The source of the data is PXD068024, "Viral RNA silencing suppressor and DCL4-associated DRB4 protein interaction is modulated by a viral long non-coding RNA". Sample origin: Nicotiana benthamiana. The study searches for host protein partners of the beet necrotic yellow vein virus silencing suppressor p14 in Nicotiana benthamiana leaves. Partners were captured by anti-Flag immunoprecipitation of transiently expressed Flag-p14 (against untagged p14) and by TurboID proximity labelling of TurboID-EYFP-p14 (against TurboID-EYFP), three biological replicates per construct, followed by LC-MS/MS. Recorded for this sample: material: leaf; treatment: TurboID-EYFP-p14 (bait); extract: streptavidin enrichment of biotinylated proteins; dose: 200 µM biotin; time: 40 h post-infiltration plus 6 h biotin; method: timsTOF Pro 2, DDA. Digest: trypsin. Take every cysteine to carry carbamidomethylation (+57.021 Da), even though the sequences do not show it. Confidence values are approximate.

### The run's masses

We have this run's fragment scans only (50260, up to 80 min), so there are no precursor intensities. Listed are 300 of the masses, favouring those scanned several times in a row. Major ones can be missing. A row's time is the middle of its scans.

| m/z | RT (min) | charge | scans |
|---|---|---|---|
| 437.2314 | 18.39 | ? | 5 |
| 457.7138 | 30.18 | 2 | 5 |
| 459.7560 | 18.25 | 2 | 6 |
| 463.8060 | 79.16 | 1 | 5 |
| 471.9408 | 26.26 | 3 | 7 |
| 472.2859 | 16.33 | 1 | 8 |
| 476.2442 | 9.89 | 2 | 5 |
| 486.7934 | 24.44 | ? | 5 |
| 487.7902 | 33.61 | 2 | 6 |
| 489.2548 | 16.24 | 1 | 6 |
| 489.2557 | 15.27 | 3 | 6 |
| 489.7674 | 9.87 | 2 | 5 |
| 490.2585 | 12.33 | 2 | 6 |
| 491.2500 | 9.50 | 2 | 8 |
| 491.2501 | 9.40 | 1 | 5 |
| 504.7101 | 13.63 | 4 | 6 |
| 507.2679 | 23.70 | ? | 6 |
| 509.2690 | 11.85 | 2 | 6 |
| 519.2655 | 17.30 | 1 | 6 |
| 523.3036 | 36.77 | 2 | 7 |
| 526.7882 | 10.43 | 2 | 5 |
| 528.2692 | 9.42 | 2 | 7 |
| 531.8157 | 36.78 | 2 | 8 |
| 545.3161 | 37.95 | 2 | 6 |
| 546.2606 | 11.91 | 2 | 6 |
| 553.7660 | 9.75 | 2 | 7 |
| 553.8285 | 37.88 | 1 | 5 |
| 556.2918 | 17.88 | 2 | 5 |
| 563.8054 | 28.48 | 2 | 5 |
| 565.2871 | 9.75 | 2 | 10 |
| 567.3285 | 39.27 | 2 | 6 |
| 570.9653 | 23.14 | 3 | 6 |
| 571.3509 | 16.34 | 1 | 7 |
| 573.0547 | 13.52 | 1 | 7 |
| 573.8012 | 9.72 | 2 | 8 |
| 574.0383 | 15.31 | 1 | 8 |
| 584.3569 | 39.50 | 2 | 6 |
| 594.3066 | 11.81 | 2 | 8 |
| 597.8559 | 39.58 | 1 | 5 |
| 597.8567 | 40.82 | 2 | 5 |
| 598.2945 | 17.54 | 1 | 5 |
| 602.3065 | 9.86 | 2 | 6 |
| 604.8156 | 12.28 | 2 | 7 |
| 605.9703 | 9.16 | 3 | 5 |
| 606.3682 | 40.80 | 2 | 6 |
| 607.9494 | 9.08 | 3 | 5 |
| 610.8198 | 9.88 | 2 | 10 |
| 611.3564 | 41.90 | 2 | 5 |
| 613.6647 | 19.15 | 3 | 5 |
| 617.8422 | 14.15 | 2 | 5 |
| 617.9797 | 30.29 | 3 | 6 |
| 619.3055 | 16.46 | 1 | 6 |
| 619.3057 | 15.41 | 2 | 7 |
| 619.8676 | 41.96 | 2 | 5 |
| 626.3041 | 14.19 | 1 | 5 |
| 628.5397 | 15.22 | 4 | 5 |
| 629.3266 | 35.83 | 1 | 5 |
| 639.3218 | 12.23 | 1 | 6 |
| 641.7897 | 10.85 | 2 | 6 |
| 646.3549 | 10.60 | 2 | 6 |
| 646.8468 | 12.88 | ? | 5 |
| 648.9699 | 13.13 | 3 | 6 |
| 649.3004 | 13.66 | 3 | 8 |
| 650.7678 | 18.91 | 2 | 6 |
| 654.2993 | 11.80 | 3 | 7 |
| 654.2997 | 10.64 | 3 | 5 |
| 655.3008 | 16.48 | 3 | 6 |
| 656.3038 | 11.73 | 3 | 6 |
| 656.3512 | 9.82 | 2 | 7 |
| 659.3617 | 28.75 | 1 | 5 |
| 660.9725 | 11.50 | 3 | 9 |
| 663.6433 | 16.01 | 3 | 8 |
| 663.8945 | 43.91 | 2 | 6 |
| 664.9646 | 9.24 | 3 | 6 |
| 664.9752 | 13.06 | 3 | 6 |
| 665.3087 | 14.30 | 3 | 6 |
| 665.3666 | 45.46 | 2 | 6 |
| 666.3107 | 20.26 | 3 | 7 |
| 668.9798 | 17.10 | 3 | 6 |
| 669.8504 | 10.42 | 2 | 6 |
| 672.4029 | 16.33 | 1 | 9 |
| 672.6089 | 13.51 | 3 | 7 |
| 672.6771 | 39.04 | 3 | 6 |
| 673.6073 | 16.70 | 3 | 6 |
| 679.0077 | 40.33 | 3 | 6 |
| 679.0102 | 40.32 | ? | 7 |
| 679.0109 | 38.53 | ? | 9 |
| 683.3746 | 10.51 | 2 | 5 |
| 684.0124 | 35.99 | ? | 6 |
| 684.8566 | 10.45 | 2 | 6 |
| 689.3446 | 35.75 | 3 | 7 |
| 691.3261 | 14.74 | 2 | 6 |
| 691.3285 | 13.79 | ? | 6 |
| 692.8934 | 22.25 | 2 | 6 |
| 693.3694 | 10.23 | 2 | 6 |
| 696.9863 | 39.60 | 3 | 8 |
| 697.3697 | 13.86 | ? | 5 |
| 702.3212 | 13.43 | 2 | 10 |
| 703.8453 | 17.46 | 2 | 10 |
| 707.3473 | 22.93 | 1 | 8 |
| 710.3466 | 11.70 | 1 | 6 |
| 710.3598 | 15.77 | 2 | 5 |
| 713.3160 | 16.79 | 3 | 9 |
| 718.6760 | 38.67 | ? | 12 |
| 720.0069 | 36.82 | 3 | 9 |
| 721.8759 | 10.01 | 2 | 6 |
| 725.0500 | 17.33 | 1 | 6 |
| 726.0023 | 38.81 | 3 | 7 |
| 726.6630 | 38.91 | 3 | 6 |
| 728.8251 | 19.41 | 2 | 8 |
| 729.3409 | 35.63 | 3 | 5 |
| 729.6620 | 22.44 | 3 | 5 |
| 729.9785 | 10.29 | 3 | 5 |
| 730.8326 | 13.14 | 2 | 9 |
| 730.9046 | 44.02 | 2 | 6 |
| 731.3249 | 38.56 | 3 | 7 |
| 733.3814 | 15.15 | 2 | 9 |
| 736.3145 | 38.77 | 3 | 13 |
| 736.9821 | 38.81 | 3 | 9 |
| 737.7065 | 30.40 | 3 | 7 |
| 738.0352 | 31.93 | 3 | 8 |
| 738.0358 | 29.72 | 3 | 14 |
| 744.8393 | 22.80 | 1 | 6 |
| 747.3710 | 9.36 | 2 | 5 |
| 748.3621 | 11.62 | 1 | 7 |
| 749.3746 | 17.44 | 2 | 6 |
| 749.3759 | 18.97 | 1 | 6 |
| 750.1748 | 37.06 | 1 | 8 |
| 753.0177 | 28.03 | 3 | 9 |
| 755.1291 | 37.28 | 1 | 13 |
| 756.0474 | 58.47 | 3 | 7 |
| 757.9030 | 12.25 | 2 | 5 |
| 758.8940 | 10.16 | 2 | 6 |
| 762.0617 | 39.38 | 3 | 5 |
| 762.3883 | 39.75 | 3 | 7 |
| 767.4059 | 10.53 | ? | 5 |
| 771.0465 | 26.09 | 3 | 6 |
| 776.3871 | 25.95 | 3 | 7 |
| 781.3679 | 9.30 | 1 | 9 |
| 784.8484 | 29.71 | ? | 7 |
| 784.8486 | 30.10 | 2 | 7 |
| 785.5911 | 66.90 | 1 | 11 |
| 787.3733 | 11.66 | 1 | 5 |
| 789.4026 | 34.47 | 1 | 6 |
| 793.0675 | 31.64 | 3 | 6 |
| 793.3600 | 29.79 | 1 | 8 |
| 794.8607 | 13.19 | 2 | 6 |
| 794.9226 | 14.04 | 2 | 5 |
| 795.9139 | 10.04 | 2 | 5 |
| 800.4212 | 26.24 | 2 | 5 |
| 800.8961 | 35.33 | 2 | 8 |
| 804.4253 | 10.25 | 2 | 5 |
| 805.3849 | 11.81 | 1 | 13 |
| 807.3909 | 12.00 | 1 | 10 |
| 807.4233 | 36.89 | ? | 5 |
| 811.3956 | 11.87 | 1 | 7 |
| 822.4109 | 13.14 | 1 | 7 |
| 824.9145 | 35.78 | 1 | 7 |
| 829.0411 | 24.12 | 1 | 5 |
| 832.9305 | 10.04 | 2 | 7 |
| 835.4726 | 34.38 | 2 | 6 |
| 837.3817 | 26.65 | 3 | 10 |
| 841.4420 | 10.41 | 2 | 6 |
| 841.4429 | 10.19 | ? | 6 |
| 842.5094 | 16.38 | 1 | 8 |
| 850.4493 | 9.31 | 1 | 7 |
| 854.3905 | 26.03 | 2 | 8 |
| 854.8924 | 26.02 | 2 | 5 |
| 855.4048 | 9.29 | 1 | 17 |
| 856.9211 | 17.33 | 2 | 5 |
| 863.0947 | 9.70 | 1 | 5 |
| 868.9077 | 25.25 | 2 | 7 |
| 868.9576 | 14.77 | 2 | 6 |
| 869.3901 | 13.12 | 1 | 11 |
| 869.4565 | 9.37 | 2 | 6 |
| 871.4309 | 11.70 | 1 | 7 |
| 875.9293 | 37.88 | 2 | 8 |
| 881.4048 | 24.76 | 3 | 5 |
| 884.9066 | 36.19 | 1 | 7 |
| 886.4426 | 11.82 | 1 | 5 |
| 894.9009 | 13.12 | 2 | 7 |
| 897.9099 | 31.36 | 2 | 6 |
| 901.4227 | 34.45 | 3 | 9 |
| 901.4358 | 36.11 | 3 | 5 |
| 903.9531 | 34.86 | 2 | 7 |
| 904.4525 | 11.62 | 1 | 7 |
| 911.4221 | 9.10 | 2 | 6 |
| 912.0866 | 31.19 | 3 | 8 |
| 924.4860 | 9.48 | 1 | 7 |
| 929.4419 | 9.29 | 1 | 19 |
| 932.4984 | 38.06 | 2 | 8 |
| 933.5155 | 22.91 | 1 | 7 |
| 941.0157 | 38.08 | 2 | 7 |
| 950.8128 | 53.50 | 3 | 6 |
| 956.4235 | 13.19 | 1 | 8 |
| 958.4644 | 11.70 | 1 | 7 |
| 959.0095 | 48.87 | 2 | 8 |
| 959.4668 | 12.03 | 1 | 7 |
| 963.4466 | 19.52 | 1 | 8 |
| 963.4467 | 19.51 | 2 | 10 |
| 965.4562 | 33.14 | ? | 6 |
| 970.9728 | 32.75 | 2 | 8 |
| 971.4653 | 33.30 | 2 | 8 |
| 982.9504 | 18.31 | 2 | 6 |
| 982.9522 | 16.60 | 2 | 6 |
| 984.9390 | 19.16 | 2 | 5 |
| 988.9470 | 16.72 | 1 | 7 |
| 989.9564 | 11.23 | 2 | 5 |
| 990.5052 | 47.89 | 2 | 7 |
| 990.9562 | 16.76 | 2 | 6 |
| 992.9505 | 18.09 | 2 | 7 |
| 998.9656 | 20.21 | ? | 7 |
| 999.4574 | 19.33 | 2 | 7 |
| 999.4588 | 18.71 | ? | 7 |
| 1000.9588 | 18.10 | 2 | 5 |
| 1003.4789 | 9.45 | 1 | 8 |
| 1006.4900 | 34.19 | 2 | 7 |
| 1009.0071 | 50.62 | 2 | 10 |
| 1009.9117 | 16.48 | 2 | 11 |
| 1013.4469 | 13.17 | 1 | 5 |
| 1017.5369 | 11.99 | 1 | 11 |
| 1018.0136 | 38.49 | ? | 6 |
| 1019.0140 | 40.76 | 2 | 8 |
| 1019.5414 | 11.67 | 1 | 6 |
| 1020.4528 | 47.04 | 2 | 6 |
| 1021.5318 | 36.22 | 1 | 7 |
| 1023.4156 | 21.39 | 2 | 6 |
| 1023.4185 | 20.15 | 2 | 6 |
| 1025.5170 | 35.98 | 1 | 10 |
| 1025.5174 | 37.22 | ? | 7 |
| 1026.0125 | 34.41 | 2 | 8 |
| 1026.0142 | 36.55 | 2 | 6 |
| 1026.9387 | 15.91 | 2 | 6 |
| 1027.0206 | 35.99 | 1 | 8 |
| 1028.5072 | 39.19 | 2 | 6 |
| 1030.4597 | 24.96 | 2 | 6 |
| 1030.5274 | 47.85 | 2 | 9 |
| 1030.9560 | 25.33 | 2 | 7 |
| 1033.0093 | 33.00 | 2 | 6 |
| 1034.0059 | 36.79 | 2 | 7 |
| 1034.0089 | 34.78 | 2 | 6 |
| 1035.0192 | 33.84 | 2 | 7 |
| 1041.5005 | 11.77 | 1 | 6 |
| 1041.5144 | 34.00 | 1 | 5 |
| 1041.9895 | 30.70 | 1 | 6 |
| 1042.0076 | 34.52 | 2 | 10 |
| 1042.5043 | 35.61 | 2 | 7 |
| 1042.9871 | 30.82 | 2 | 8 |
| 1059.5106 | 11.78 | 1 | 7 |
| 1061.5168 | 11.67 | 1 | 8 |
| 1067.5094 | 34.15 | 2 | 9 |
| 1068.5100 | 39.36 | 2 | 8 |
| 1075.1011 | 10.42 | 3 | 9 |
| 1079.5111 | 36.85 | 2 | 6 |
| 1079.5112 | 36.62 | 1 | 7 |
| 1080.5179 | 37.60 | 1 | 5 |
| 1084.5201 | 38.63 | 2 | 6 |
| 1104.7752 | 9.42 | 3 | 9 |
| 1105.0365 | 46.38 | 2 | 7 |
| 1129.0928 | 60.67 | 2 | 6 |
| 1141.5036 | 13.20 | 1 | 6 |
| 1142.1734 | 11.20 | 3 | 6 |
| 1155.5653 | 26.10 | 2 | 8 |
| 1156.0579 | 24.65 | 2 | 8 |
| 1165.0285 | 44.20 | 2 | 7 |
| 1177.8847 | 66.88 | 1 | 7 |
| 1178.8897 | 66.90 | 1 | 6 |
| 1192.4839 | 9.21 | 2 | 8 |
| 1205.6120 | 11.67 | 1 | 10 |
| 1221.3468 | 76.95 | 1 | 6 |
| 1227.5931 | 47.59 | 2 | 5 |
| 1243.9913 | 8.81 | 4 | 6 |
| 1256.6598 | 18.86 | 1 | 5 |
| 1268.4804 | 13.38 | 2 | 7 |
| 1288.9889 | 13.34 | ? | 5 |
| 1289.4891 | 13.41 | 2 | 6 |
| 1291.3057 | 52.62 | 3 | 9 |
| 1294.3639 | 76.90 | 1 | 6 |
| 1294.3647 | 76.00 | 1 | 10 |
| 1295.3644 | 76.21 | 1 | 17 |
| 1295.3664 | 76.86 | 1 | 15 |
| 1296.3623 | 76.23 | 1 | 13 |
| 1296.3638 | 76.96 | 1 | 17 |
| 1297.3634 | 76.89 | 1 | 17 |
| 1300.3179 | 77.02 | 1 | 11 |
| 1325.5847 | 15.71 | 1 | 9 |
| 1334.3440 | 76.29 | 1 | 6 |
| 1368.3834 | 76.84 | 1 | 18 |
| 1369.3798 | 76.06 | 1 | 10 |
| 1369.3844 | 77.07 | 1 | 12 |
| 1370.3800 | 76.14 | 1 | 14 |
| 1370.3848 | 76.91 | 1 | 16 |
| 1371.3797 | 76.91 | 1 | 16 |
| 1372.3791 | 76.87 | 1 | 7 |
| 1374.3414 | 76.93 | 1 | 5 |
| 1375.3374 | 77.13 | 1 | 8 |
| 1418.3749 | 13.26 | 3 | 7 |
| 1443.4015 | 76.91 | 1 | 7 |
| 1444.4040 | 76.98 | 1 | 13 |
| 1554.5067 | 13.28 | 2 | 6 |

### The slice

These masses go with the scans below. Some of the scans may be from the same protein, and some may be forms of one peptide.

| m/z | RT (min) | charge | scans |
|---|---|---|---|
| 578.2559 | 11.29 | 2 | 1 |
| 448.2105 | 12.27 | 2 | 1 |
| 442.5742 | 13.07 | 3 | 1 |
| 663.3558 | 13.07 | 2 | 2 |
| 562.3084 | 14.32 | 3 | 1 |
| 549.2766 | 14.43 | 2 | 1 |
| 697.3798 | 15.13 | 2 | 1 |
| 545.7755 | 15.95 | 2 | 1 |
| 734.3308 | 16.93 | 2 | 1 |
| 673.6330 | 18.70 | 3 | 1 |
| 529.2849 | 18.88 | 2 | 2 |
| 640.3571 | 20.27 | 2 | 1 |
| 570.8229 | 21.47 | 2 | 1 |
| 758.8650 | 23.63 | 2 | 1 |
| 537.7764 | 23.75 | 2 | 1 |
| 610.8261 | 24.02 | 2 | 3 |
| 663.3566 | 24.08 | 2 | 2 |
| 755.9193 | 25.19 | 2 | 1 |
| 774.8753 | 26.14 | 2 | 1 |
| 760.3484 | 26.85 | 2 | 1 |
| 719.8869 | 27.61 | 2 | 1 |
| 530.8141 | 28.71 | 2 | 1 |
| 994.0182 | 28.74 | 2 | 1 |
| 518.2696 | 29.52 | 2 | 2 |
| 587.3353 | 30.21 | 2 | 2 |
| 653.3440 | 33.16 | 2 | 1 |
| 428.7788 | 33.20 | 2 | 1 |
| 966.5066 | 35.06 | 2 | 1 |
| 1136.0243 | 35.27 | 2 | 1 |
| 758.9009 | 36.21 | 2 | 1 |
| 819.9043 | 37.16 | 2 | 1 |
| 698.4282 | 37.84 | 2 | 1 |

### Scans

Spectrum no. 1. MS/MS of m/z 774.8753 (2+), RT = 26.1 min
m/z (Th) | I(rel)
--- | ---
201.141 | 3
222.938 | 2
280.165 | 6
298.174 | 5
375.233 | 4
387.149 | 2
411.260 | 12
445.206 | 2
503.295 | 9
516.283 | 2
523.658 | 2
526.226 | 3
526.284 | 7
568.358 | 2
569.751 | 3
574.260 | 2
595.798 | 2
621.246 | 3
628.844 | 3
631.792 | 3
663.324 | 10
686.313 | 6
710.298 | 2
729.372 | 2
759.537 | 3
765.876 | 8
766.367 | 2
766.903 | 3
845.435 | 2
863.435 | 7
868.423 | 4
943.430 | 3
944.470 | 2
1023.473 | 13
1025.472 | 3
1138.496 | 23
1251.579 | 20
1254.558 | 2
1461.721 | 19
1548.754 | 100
Possible peptides:
- SPLLDCSLCGATVR (0.99)
Peak identities: b3-H2O (280.165); b3 (298.174); y3 (375.233); b4 (411.260); y5 (503.295); b5 (526.284); y10^2 (569.751); y6 (663.324); b6 (686.313); parent-H2O^2 (765.876); parent-NH3^2 (766.367); y8-H2O (845.435); y8 (863.435); b8-H2O (868.423); y9 (1023.473); y10 (1138.496); y11 (1251.579); y13 (1461.721); parent (1548.754)

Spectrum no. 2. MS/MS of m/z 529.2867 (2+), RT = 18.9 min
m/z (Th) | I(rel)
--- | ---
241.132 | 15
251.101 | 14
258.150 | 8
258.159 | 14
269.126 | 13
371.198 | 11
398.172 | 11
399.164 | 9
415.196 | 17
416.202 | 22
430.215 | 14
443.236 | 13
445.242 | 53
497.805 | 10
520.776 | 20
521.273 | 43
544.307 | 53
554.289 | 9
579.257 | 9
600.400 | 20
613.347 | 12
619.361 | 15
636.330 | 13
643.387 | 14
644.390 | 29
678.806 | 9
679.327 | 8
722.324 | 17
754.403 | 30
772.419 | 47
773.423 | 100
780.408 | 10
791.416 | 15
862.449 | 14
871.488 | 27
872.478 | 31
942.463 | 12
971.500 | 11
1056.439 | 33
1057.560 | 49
Possible peptides:
- WVEVVPNSK (0.99)
Peak identities: a2 (258.159); b3 (415.196); y4 (445.242); parent-NH3^2 (520.776); y5 (544.307); y6 (643.387); y7-H2O (754.403); y7 (772.419); y8 (871.488); parent (1057.560)

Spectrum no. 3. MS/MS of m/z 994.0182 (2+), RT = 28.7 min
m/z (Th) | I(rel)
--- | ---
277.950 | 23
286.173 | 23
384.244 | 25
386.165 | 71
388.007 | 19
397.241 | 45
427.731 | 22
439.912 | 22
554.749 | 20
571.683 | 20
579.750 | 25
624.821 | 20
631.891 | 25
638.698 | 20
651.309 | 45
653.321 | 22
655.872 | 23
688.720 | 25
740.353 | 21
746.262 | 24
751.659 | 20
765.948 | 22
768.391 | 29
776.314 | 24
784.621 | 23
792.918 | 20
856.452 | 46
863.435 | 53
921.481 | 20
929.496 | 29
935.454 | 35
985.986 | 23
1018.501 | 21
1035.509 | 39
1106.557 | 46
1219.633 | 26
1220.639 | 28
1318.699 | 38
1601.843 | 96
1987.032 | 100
Possible peptides:
- [Acetyl]-SQQPSVVLATASYDHTIK (0.90)
Peak identities: b3 (386.165); b6-H2O (651.309); b7 (768.391); y15-NH3^2 (792.918); y16-H2O^2 (856.452); y7 (863.435); y17^2 (929.496); y9-NH3 (1018.501); y9 (1035.509); y10 (1106.557); y11 (1219.633); y11 13C (1220.639); y12 (1318.699); y15 (1601.843)

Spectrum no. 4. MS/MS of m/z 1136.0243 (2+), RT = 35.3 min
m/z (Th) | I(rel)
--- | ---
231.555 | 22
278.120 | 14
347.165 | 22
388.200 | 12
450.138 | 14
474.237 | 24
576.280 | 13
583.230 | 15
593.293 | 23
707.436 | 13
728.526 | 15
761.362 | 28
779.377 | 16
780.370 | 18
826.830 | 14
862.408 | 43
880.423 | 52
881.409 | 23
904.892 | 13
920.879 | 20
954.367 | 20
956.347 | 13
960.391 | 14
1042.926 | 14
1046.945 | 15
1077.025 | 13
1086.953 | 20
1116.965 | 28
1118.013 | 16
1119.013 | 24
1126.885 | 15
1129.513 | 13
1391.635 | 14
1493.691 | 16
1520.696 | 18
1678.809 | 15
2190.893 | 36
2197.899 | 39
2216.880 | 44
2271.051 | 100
Possible peptides:
- FVSSATWTPDEADIAGEEFAK (0.60)
Peak identities: b5-H2O (474.237); b6 (593.293); b7-H2O (761.362); b7 (779.377); b8-H2O (862.408); b8 (880.423); y16-H2O^2 (881.409); y13 (1391.635); b14 (1520.696); parent (2271.051)

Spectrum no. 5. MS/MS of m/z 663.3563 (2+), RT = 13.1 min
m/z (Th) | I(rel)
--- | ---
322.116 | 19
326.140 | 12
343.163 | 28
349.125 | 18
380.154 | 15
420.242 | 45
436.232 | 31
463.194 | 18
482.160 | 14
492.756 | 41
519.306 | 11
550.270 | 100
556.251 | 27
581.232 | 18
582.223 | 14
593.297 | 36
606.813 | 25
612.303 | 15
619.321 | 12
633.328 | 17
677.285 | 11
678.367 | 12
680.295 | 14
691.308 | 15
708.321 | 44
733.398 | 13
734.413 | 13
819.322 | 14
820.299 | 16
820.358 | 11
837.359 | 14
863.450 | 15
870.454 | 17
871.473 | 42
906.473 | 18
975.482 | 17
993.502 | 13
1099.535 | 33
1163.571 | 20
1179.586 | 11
Possible peptides:
- ILDNHDVVSSVK (0.99)
Peak identities: y4 (420.242); int DNHD (482.160); y9^2 (492.756); y5 (519.306); y10^2 (550.270); b5 (593.297); y11^2 (606.813); b6-NH3 (691.308); b6 (708.321); y7 (733.398); y8 (870.454); b8 (906.473); b9-H2O (975.482); b9 (993.502); y10 (1099.535); b11 (1179.586)

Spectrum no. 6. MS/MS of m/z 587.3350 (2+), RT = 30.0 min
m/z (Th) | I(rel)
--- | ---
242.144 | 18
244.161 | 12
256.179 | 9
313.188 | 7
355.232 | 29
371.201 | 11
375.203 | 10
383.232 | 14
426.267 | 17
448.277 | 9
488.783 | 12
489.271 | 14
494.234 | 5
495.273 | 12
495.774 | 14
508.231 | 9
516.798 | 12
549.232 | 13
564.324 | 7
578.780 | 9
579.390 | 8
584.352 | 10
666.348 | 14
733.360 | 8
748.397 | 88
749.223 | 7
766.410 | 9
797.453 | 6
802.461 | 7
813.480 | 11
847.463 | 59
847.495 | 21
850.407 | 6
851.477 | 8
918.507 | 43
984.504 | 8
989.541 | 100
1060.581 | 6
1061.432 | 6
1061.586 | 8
Possible peptides:
- LAAAVWNSLTK (0.99)
Peak identities: int AAAV (313.188); b5 (426.267); y4 (448.277); y9^2 (495.273); y9^2 13C (495.774); y6 (748.397); y7 (847.463); y8 (918.507); y9 (989.541); y10 (1060.581); y10 13C (1061.586)

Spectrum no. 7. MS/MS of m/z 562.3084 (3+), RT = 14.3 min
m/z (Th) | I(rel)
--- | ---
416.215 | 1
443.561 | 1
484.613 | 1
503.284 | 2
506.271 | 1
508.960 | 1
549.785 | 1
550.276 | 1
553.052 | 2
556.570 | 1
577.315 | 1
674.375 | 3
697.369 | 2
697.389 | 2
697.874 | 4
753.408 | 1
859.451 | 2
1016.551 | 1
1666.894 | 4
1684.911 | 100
Possible peptides:
- YKGIAHGVGQSEILGR (0.90)
Peak identities: b10^2 (506.271); b11^2 (549.785); y6 (674.375); y14^2 (697.389); y8 (859.451); parent (1684.911)

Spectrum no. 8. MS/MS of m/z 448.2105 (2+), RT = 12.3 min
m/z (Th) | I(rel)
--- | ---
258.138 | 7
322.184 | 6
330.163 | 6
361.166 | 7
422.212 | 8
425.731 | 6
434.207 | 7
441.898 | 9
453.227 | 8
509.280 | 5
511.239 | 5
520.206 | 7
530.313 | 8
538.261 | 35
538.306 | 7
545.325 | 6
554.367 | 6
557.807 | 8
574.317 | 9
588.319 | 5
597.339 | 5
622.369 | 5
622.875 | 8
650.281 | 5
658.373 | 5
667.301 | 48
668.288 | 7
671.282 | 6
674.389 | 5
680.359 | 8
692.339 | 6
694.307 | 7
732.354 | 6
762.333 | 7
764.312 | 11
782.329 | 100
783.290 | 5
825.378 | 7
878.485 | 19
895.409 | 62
Possible peptides:
- LDESEFR (0.95)
Peak identities: y2 (322.184); a3 (330.163); y3-NH3 (434.207); y4 (538.261); y5-NH3 (650.281); y5 (667.301); y6-H2O (764.312); y6 (782.329)

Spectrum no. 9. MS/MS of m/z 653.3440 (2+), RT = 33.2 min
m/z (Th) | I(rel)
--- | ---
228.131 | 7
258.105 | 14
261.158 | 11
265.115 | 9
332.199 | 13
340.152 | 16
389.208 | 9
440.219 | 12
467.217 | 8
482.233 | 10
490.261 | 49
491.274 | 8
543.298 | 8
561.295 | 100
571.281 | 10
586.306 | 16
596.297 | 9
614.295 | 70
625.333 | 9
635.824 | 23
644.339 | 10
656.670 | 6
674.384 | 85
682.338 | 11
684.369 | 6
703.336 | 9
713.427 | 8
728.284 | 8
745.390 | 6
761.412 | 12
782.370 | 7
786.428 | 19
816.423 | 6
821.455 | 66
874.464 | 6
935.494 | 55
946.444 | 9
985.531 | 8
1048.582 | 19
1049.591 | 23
Possible peptides:
- EQLNFLATVDR (0.99)
Peak identities: b2 (258.105); int FL (261.158); int FLA (332.199); y3 (389.208); b4-H2O (467.217); y4 (490.261); y5-H2O (543.298); y5 (561.295); b5-H2O (614.295); parent-H2O^2 (644.339); y6 (674.384); b6 (745.390); b7 (816.423); y7 (821.455); y8 (935.494); y9 (1048.582); y9 13C (1049.591)

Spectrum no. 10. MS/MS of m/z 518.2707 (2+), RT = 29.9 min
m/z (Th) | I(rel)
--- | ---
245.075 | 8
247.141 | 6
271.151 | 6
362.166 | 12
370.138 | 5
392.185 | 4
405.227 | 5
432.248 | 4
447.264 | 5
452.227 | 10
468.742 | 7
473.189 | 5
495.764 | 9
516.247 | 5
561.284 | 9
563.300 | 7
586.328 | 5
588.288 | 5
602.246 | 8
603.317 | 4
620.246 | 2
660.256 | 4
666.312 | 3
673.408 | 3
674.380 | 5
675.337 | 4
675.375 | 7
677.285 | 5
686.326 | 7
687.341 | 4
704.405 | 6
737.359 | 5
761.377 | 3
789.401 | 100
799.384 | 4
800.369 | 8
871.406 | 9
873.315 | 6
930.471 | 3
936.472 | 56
Possible peptides:
- VFDIEDIGK (0.99)
Peak identities: b2 (247.141); b3 (362.166); y4 (432.248); y8^2 (468.742); int DIED (473.189); y5 (561.284); y6 (674.380); y7 (789.401); b8-H2O (871.406); y8 (936.472)

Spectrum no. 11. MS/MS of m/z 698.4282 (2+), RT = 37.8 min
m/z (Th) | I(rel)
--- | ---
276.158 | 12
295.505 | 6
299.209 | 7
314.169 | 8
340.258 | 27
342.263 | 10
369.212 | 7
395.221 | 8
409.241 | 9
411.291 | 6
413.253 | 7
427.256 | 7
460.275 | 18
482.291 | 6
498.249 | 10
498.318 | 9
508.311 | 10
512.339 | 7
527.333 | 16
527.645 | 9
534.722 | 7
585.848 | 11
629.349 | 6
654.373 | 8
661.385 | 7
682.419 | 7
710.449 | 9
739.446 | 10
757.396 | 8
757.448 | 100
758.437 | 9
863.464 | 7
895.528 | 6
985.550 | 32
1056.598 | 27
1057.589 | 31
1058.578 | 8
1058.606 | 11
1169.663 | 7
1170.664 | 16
Possible peptides:
- ILIAEVPTVAIEK (0.99)
Peak identities: y2 (276.158); int IAE (314.169); b3 (340.258); int PTVA (369.212); b4 (411.291); int LIAE (427.256); y4 (460.275); y7-H2O (739.446); y7 (757.448); y9 (985.550); y10 (1056.598); y11 (1169.663)

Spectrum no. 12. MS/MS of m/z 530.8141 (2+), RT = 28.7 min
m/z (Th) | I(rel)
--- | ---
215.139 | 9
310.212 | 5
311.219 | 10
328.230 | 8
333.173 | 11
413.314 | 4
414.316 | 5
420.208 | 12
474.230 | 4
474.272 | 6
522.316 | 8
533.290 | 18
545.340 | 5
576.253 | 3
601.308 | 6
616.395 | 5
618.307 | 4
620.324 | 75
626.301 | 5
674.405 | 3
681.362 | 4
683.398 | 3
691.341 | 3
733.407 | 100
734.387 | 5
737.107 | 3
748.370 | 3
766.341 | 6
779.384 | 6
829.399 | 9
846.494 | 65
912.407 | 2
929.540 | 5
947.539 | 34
Possible peptides:
- LTILSISGEK (0.99)
Peak identities: b2 (215.139); b3-H2O (310.212); y3 (333.173); y4 (420.208); y9^2 (474.272); y5 (533.290); y6 (620.324); y7 (733.407); y8 (846.494); y9-H2O (929.540); y9 (947.539)

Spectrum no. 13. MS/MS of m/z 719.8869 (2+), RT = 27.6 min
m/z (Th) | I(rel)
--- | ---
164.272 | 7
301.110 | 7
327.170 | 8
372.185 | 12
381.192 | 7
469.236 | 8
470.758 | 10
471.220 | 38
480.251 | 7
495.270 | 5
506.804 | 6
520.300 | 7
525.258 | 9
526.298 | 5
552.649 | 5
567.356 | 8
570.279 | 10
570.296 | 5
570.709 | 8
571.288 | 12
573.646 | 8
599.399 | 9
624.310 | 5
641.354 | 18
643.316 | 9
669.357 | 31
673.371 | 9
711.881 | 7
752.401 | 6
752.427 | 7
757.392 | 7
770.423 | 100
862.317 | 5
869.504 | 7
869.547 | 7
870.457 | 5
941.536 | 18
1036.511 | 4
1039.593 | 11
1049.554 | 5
Possible peptides:
- VGGGEVAVPFLHEK (0.90)
Peak identities: y8^2 (470.758); int PFLH (495.270); y9^2 (520.300); y4 (526.298); b7 (570.296); int PFLHE (624.310); b8 (669.357); y5 (673.371); y6-H2O (752.401); y6 (770.423); y7 (869.504); y9 (1039.593)

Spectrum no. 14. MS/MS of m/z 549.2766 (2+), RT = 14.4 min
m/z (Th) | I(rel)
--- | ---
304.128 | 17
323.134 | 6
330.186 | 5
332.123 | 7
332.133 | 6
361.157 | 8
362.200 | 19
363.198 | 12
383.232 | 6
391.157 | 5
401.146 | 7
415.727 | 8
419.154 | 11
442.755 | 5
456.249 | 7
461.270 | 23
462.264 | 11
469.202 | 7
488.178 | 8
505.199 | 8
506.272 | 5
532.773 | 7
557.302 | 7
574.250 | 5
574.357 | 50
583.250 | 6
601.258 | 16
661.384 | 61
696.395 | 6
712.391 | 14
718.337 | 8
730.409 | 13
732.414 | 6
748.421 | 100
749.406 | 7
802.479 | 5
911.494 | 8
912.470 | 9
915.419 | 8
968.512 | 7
Possible peptides:
- EGYSSLVGSAK (0.99)
Peak identities: b3-H2O (332.123); y4 (362.200); b4-H2O (419.154); y9^2 (456.249); y5 (461.270); y6 (574.357); y7 (661.384); b7-H2O (718.337); y8-H2O (730.409); y8 (748.421); y9 (911.494); y10 (968.512)

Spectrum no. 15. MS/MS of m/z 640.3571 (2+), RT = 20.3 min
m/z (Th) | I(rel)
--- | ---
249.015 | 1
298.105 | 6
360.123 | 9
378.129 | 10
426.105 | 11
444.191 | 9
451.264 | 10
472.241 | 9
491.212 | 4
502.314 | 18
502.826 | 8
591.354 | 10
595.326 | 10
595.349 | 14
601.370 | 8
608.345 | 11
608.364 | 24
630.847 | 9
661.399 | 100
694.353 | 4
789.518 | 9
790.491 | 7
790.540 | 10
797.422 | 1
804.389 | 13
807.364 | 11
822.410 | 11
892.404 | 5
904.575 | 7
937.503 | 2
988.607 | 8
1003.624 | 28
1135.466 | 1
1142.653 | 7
Possible peptides:
- M[Oxidation]ETLKPIYLR (0.99)
Peak identities: b3-H2O (360.123); b3 (378.129); y3 (451.264); b4 (491.212); y8^2 (502.314); y5 (661.399); y8 (1003.624)

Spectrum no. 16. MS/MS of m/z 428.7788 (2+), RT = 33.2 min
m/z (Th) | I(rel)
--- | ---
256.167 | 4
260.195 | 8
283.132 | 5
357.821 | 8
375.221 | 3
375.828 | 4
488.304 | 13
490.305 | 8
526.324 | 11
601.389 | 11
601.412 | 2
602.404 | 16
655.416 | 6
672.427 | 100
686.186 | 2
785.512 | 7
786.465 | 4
Possible peptides:
- ALALIDLK (0.98)
Peak identities: b3 (256.167); y2 (260.195); y3 (375.221); y4 (488.304); y5 (601.389); y6 (672.427); y7 (785.512)

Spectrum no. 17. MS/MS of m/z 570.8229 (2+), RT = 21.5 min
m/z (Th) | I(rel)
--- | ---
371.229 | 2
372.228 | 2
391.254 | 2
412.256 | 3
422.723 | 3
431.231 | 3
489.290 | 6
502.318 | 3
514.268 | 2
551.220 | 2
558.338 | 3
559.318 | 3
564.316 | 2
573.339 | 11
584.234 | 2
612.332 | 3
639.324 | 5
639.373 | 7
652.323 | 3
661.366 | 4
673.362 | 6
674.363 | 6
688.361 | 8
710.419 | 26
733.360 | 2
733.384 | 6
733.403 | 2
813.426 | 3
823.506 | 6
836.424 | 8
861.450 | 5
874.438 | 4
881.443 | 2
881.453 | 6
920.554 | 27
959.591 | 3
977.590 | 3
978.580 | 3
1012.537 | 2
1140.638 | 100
Possible peptides:
- YGPIAHIELK (0.99)
Peak identities: y3-H2O (371.229); y7^2 (412.256); b4 (431.231); y9^2 (489.290); y4 (502.318); b6 (639.324); y5 (639.373); int PIAHIE (661.366); y6 (710.419); y7 (823.506); b8 (881.453); y8 (920.554); y9 (977.590); parent (1140.638)

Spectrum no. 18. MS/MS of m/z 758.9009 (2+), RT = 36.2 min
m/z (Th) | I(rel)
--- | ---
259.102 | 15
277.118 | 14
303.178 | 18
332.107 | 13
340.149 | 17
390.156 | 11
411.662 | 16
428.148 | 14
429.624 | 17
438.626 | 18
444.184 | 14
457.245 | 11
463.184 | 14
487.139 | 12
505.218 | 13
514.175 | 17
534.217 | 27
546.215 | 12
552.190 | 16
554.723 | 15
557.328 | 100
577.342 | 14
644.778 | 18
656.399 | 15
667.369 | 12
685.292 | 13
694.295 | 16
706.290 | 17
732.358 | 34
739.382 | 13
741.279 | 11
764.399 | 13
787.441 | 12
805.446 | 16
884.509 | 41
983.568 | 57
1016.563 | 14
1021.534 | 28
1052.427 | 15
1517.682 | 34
Possible peptides:
- GAEFEVVEVPLEAK (0.90)
Peak identities: b5 (534.217); y5 (557.328); y6 (656.399); b7 (732.358); y8 (884.509); y9 (983.568)

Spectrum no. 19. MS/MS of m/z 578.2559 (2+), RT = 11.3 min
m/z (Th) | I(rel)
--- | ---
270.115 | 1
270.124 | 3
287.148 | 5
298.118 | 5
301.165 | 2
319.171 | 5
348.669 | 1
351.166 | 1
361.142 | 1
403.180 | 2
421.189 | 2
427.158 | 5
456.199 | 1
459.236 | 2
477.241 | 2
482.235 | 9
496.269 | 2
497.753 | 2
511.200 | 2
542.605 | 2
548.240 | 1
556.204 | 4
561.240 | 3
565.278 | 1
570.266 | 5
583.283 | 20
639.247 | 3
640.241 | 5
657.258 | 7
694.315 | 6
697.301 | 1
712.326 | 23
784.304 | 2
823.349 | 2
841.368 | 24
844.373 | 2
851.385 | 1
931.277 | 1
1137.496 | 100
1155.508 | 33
Possible peptides:
- QWEETYGSR (0.99)
Peak identities: a2 (287.148); b2-NH3 (298.118); y3-H2O (301.165); y3 (319.171); y7^2 (421.189); b3-NH3 (427.158); y4 (482.235); b4-NH3 (556.204); y5-H2O (565.278); y5 (583.283); y6-H2O (694.315); y6 (712.326); y7 (841.368); parent (1155.508)

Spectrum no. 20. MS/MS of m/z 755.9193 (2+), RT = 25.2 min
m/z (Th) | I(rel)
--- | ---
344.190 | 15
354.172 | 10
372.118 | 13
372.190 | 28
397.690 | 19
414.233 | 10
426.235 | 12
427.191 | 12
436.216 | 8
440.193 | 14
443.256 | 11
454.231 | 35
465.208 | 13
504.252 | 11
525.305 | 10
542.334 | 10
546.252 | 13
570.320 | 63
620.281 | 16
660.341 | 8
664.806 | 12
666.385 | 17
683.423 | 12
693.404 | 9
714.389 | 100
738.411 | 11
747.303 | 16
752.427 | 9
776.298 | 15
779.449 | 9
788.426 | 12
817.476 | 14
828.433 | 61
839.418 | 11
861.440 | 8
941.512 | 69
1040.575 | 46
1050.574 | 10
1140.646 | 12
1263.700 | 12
Possible peptides:
- GSNIVVINPGSANIR (0.90)
Peak identities: a4 (344.190); b4-H2O (354.172); b4 (372.190); int SNIV (414.233); int PGSAN (427.191); b5-NH3 (454.231); b6 (570.320); b7-NH3 (666.385); y7 (714.389); b8-H2O (779.449); y8 (828.433); y9 (941.512); y10 (1040.575)

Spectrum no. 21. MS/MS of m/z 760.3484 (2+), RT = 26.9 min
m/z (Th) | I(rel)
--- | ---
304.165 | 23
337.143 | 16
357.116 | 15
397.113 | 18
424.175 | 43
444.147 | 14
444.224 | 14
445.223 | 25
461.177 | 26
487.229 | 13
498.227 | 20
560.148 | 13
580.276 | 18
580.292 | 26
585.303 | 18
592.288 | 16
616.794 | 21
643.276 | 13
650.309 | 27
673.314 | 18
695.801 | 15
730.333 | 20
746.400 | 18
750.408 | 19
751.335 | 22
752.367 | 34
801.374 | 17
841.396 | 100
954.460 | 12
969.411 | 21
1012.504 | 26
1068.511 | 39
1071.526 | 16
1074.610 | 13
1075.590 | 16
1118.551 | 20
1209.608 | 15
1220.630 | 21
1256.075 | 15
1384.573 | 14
Possible peptides: none found

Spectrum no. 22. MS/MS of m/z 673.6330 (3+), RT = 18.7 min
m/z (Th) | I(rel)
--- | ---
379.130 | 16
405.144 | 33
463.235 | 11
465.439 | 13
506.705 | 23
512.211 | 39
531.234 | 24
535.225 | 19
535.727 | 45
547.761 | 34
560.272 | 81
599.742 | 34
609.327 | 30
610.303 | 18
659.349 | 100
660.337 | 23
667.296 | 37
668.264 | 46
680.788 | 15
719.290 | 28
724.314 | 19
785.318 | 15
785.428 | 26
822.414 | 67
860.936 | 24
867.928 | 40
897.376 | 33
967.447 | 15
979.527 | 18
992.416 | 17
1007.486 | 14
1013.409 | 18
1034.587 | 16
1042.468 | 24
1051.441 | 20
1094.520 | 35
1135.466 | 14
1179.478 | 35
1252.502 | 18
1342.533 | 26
Possible peptides: no reliable match

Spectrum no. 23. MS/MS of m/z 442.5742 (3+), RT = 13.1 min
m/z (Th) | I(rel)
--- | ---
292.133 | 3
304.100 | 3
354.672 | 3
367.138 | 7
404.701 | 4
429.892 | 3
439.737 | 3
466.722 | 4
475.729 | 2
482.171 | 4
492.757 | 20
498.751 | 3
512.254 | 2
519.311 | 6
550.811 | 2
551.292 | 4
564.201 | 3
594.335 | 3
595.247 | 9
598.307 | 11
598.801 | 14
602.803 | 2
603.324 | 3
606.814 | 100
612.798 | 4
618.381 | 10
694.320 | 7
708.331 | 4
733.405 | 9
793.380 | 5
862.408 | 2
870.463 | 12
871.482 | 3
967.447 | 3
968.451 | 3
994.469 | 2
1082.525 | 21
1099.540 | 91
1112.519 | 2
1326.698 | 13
Same neutral mass as scan 5, in a different charge state and at about the same time. Recurring here: that scan's b6, y5, y7, y8, y9^2, y10 and y11^2.
Possible peptides:
- ILDNHDVVSSVK (0.99)
Peak identities: b6^2 (354.672); int DNH (367.138); y9^2 (492.757); y5 (519.311); y11-NH3^2 (598.307); y11^2 (606.814); y6 (618.381); b6 (708.331); y7 (733.405); y8 (870.463); y10-NH3 (1082.525); y10 (1099.540)

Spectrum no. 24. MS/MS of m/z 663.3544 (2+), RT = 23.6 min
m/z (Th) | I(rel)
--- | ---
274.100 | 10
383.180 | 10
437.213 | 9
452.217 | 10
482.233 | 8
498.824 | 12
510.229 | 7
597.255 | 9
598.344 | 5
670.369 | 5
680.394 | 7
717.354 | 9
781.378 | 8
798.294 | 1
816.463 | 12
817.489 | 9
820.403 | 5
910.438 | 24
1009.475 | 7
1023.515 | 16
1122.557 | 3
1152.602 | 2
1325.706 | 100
Possible peptides:
- SGEVHSLAELVGK (0.99)
Peak identities: b3 (274.100); a5 (482.233); b5 (510.229); b6 (597.255); y6-H2O (598.344); b8 (781.378); y8 (816.463); b9 (910.438); b10 (1023.515); b11 (1122.557)

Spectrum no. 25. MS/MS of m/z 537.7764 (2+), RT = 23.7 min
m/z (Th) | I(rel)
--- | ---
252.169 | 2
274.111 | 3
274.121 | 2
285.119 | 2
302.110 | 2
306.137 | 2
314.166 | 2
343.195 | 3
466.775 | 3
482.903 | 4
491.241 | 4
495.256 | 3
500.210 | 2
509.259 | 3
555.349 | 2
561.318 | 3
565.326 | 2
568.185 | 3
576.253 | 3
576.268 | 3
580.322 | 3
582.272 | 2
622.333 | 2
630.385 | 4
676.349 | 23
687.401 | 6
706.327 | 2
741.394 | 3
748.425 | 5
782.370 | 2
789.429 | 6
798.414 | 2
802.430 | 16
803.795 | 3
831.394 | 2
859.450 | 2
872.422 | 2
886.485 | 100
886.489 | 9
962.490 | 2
Possible peptides:
- GMPLDLEATK (0.99)
Peak identities: y9^2 (509.259); y5 (561.318); y6 (676.349); y7 (789.429); y8 (886.489)

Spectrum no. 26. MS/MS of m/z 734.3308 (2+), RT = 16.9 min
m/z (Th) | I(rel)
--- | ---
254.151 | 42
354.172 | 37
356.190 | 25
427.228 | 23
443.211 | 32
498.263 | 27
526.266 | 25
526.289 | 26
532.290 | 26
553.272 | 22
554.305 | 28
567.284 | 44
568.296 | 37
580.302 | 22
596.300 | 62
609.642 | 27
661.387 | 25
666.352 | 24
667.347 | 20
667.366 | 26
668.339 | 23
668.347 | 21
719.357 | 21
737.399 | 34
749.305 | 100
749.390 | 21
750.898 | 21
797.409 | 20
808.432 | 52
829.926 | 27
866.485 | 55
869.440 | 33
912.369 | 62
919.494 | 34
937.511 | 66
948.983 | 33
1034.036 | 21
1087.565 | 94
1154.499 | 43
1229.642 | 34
Possible peptides:
- ALEELYGDEEGSR (0.90)
Peak identities: b4 (443.211); b6 (719.357); y7 (749.305); y8 (912.369); y10 (1154.499)

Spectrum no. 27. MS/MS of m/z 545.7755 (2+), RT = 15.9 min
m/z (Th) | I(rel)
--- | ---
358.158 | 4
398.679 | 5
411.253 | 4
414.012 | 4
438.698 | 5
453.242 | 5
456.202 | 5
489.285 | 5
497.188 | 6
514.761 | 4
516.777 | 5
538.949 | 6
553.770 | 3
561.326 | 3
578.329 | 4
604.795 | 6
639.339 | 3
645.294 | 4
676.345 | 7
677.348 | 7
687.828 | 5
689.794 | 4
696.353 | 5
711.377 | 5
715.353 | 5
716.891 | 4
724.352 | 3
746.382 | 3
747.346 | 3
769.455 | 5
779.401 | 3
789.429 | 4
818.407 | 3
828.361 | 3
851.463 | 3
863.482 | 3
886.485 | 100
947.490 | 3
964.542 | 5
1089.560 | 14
Relative to scan 25, the neutral mass is about 16.00 Da heavier. Shared peaks include that scan's y5, y6, y7 and y8.
Possible peptides:
- GM[Oxidation]PLDLEATK (0.90)
Peak identities: int DLE (358.158); y5 (561.326); int PLDLEA (639.339); y6 (676.345); y7 (789.429); y8 (886.485)

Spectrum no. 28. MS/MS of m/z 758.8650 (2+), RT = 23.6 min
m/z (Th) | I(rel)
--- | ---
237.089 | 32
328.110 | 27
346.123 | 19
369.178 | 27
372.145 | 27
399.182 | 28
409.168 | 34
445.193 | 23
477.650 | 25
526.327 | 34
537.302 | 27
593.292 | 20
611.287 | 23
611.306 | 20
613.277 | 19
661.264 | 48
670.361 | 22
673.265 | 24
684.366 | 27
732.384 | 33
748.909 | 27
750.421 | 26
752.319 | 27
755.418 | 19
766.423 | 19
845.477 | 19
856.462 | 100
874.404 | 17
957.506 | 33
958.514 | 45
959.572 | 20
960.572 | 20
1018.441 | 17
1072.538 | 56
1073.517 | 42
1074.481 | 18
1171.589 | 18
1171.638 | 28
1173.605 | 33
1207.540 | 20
Possible peptides:
- ESEVDTTAFQYVK (0.99)
Peak identities: b3-H2O (328.110); b3 (346.123); b4 (445.193); y4 (537.302); b6 (661.264); y5 (684.366); y6 (755.418); y7 (856.462); y8 (957.506); y9 (1072.538); y10 (1171.589)

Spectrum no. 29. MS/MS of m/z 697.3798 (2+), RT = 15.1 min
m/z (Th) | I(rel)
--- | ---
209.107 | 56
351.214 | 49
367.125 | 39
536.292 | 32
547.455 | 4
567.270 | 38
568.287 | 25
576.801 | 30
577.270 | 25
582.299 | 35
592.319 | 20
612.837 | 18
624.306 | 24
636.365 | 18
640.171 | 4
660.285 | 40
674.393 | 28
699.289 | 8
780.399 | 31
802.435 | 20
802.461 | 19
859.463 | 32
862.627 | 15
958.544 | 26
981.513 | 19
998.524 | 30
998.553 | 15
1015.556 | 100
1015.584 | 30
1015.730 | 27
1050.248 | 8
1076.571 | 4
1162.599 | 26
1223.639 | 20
Possible peptides:
- GIAHGVGQSEILGR (0.99)
Peak identities: y11-NH3^2 (568.287); y11^2 (576.801); b7 (592.319); y6 (674.393); y7 (802.435); y8 (859.463); y9 (958.544); y10-NH3 (998.524); y10 (1015.556); b12 (1162.599); y12 (1223.639)

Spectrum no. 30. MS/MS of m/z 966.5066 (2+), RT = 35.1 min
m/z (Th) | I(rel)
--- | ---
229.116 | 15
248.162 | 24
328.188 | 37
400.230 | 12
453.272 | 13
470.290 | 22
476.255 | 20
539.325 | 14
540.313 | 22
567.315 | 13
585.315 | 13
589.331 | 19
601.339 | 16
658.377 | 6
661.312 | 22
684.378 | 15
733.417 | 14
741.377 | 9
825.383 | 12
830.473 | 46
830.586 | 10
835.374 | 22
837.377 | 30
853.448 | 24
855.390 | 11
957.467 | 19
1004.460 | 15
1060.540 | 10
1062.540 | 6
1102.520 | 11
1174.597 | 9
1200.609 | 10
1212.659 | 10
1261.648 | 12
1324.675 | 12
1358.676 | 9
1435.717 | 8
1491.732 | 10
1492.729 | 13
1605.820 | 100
Possible peptides:
- EVVLGSSSLDDPPQFITK (0.90)
Peak identities: b2 (229.116); y2 (248.162); b3 (328.188); b6-H2O (567.315); b6 (585.315); y6 (733.417); b8-H2O (741.377); y7 (830.473); y9 (1060.540); b11 (1102.520); y14 (1491.732); y14 13C (1492.729)

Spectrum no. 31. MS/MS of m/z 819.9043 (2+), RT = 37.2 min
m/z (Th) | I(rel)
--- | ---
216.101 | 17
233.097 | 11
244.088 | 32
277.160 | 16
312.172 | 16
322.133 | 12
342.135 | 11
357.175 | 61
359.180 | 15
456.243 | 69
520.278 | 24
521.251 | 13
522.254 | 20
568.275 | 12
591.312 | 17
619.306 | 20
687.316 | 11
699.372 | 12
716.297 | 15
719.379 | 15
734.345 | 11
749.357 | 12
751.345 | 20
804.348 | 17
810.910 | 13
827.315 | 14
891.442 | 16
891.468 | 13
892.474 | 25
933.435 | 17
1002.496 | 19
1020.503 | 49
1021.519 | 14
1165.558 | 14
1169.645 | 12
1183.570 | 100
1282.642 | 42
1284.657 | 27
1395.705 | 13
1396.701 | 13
Possible peptides:
- NEIVYEATQALMEK (0.99)
Peak identities: a2 (216.101); b2 (244.088); b3 (357.175); b4 (456.243); y4 (520.278); y5 (591.312); b5 (619.306); y6 (719.379); parent-H2O^2 (810.910); y8 (891.468); y9-H2O (1002.496); y9 (1020.503); y10-H2O (1165.558); y10 (1183.570); y11 (1282.642); y12 (1395.705); y12 13C (1396.701)

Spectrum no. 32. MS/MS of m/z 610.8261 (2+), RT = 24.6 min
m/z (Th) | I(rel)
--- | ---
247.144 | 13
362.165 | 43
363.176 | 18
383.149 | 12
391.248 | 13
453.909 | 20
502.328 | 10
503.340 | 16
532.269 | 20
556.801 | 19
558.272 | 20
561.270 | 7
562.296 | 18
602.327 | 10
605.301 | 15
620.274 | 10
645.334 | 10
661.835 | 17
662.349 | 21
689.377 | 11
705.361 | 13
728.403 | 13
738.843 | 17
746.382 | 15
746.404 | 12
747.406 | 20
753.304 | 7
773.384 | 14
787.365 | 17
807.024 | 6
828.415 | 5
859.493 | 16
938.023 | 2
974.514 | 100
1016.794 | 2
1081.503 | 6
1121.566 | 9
Against scan 10, this peptide measures about 185.11 Da heavier. Recurring here: scan 10's b2 and b3. Moved by the same mass: that scan's y5 to 746.404 (y7 here), y6 to 859.493 (y8 here), y7 to 974.514 (y9 here), y8 to 1121.566 (y10 here).
Possible peptides:
- VFDIEDIGKGK (0.99)
Peak identities: b2 (247.144); b3 (362.165); y5 (502.328); parent-NH3^2 (602.327); y7-H2O (728.403); y7 (746.404); y8 (859.493); y9 (974.514); y10 (1121.566)

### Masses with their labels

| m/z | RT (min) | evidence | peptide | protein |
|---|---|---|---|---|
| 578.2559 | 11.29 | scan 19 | QWEETYGSR | Uncharacterized protein LOC104233188 (A0A1U7WY39) |
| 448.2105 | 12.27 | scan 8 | LDESEFR | Serine/arginine-rich-splicing factor SR34-like isoform X1 (A0A1U7Y5Q7) |
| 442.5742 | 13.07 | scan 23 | ILDNHDVVSSVK | Uncharacterized protein LOC104233188 (A0A1U7WY39) |
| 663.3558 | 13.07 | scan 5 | ILDNHDVVSSVK | Uncharacterized protein LOC104233188 (A0A1U7WY39) |
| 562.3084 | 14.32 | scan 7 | YKGIAHGVGQSEILGR | DNA damage-inducible protein 1 isoform X1 (A0A1U7UR39) |
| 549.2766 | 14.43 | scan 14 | EGYSSLVGSAK | Uncharacterized protein LOC104233188 (A0A1U7WY39) |
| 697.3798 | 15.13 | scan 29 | GIAHGVGQSEILGR | DNA damage-inducible protein 1 isoform X1 (A0A1U7UR39) |
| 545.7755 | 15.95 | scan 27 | GM[Oxidation]PLDLEATK | Uncharacterized protein LOC104233188 (A0A1U7WY39) |
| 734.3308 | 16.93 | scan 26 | ALEELYGDEEGSR | SNARE-interacting protein KEULE isoform X1 (A0A1U7V9N3) |
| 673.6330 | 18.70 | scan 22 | unassigned | - |
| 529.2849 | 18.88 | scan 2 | WVEVVPNSK | Uncharacterized protein LOC104233188 (A0A1U7WY39) |
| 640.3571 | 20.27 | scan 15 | M[Oxidation]ETLKPIYLR | Uncharacterized protein LOC104233188 (A0A1U7WY39) |
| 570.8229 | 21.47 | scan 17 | YGPIAHIELK | a variant or close relative of Serine/arginine-rich-splicing factor SR34-like isoform X1 (A0A1U7Y5Q7) |
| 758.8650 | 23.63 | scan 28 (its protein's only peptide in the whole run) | ESEVDTTAFQYVK | SEC1 family transport protein SLY1-like (A0A1U7Y1C0) (rests on one peptide) |
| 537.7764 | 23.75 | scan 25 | GMPLDLEATK | Uncharacterized protein LOC104233188 (A0A1U7WY39) |
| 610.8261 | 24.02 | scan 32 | VFDIEDIGKGK | DNA-directed RNA polymerases I and III subunit RPAC1 (A0A1U7XN24) |
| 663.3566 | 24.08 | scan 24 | SGEVHSLAELVGK | Uncharacterized protein LOC104233188 (A0A1U7WY39) |
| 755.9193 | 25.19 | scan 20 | GSNIVVINPGSANIR | Actin-related protein 9 (A0A1U7YMD8) |
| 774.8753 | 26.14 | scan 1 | SPLLDCSLCGATVR | Uncharacterized protein LOC104238148 isoform X1 (A0A1U7XUZ3) |
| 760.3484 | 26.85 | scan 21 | unassigned | - |
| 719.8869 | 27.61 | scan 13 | VGGGEVAVPFLHEK | DNA damage-inducible protein 1 isoform X1 (A0A1U7UR39) |
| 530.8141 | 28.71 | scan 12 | LTILSISGEK | a variant or close relative of Uncharacterized protein LOC104233188 (A0A1U7WY39) |
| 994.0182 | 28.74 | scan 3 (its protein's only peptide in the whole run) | [Acetyl]-SQQPSVVLATASYDHTIK | Target of rapamycin complex subunit LST8 (A0A1U7VYJ0) (rests on one peptide) |
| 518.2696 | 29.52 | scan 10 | VFDIEDIGK | DNA-directed RNA polymerases I and III subunit RPAC1 (A0A1U7XN24) |
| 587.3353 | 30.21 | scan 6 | LAAAVWNSLTK | a variant or close relative of SNARE-interacting protein KEULE isoform X1 (A0A1U7V9N3) |
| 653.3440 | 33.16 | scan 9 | EQLNFLATVDR | Uncharacterized protein LOC104233188 (A0A1U7WY39) |
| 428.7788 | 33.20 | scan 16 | ALALIDLK | Uncharacterized protein LOC104233188 (A0A1U7WY39) |
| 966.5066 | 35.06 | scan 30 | EVVLGSSSLDDPPQFITK | SNARE-interacting protein KEULE isoform X1 (A0A1U7V9N3) |
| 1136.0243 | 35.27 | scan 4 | FVSSATWTPDEADIAGEEFAK (uncertain) | Uncharacterized protein LOC104238148 isoform X1 (A0A1U7XUZ3), if the peptide is right |
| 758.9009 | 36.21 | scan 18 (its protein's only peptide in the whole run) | GAEFEVVEVPLEAK | Protein strawberry notch isoform X1 (A0A1U7XR32) (rests on one peptide) |
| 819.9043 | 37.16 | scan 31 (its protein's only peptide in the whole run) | NEIVYEATQALMEK | Uncharacterized protein LOC104231083 (A0A1U7WUN8) (rests on one peptide) |
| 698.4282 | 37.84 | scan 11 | ILIAEVPTVAIEK | DNA-directed RNA polymerases I and III subunit RPAC1 (A0A1U7XN24) |

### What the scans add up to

- Scans 2, 5, 9, 12, 14, 15, 16, 19, 23, 24, 25 and 27: 10 peptides of Uncharacterized protein LOC104233188 (LOC104233188, A0A1U7WY39, Nicotiana sylvestris) or of its close relatives.
- Scans 6, 26 and 30: 3 peptides of SNARE-interacting protein KEULE isoform X1 (LOC104216413, A0A1U7V9N3, Nicotiana sylvestris) or of its close relatives.
- Scans 7, 13 and 29: 3 peptides of DNA damage-inducible protein 1 isoform X1 (LOC104211236, A0A1U7UR39, Nicotiana sylvestris). These scans cover residues 241-256 and 306-319 of its 409 residues.
- Scans 8 and 17: 2 peptides of Serine/arginine-rich-splicing factor SR34-like isoform X1 (LOC104245536, A0A1U7Y5Q7, Nicotiana sylvestris) or of its close relatives.
- Scans 10, 11 and 32: 3 peptides of DNA-directed RNA polymerases I and III subunit RPAC1 (LOC104238376, A0A1U7XN24, Nicotiana sylvestris). These scans cover residues 121-133 and 317-327 of its 398 residues.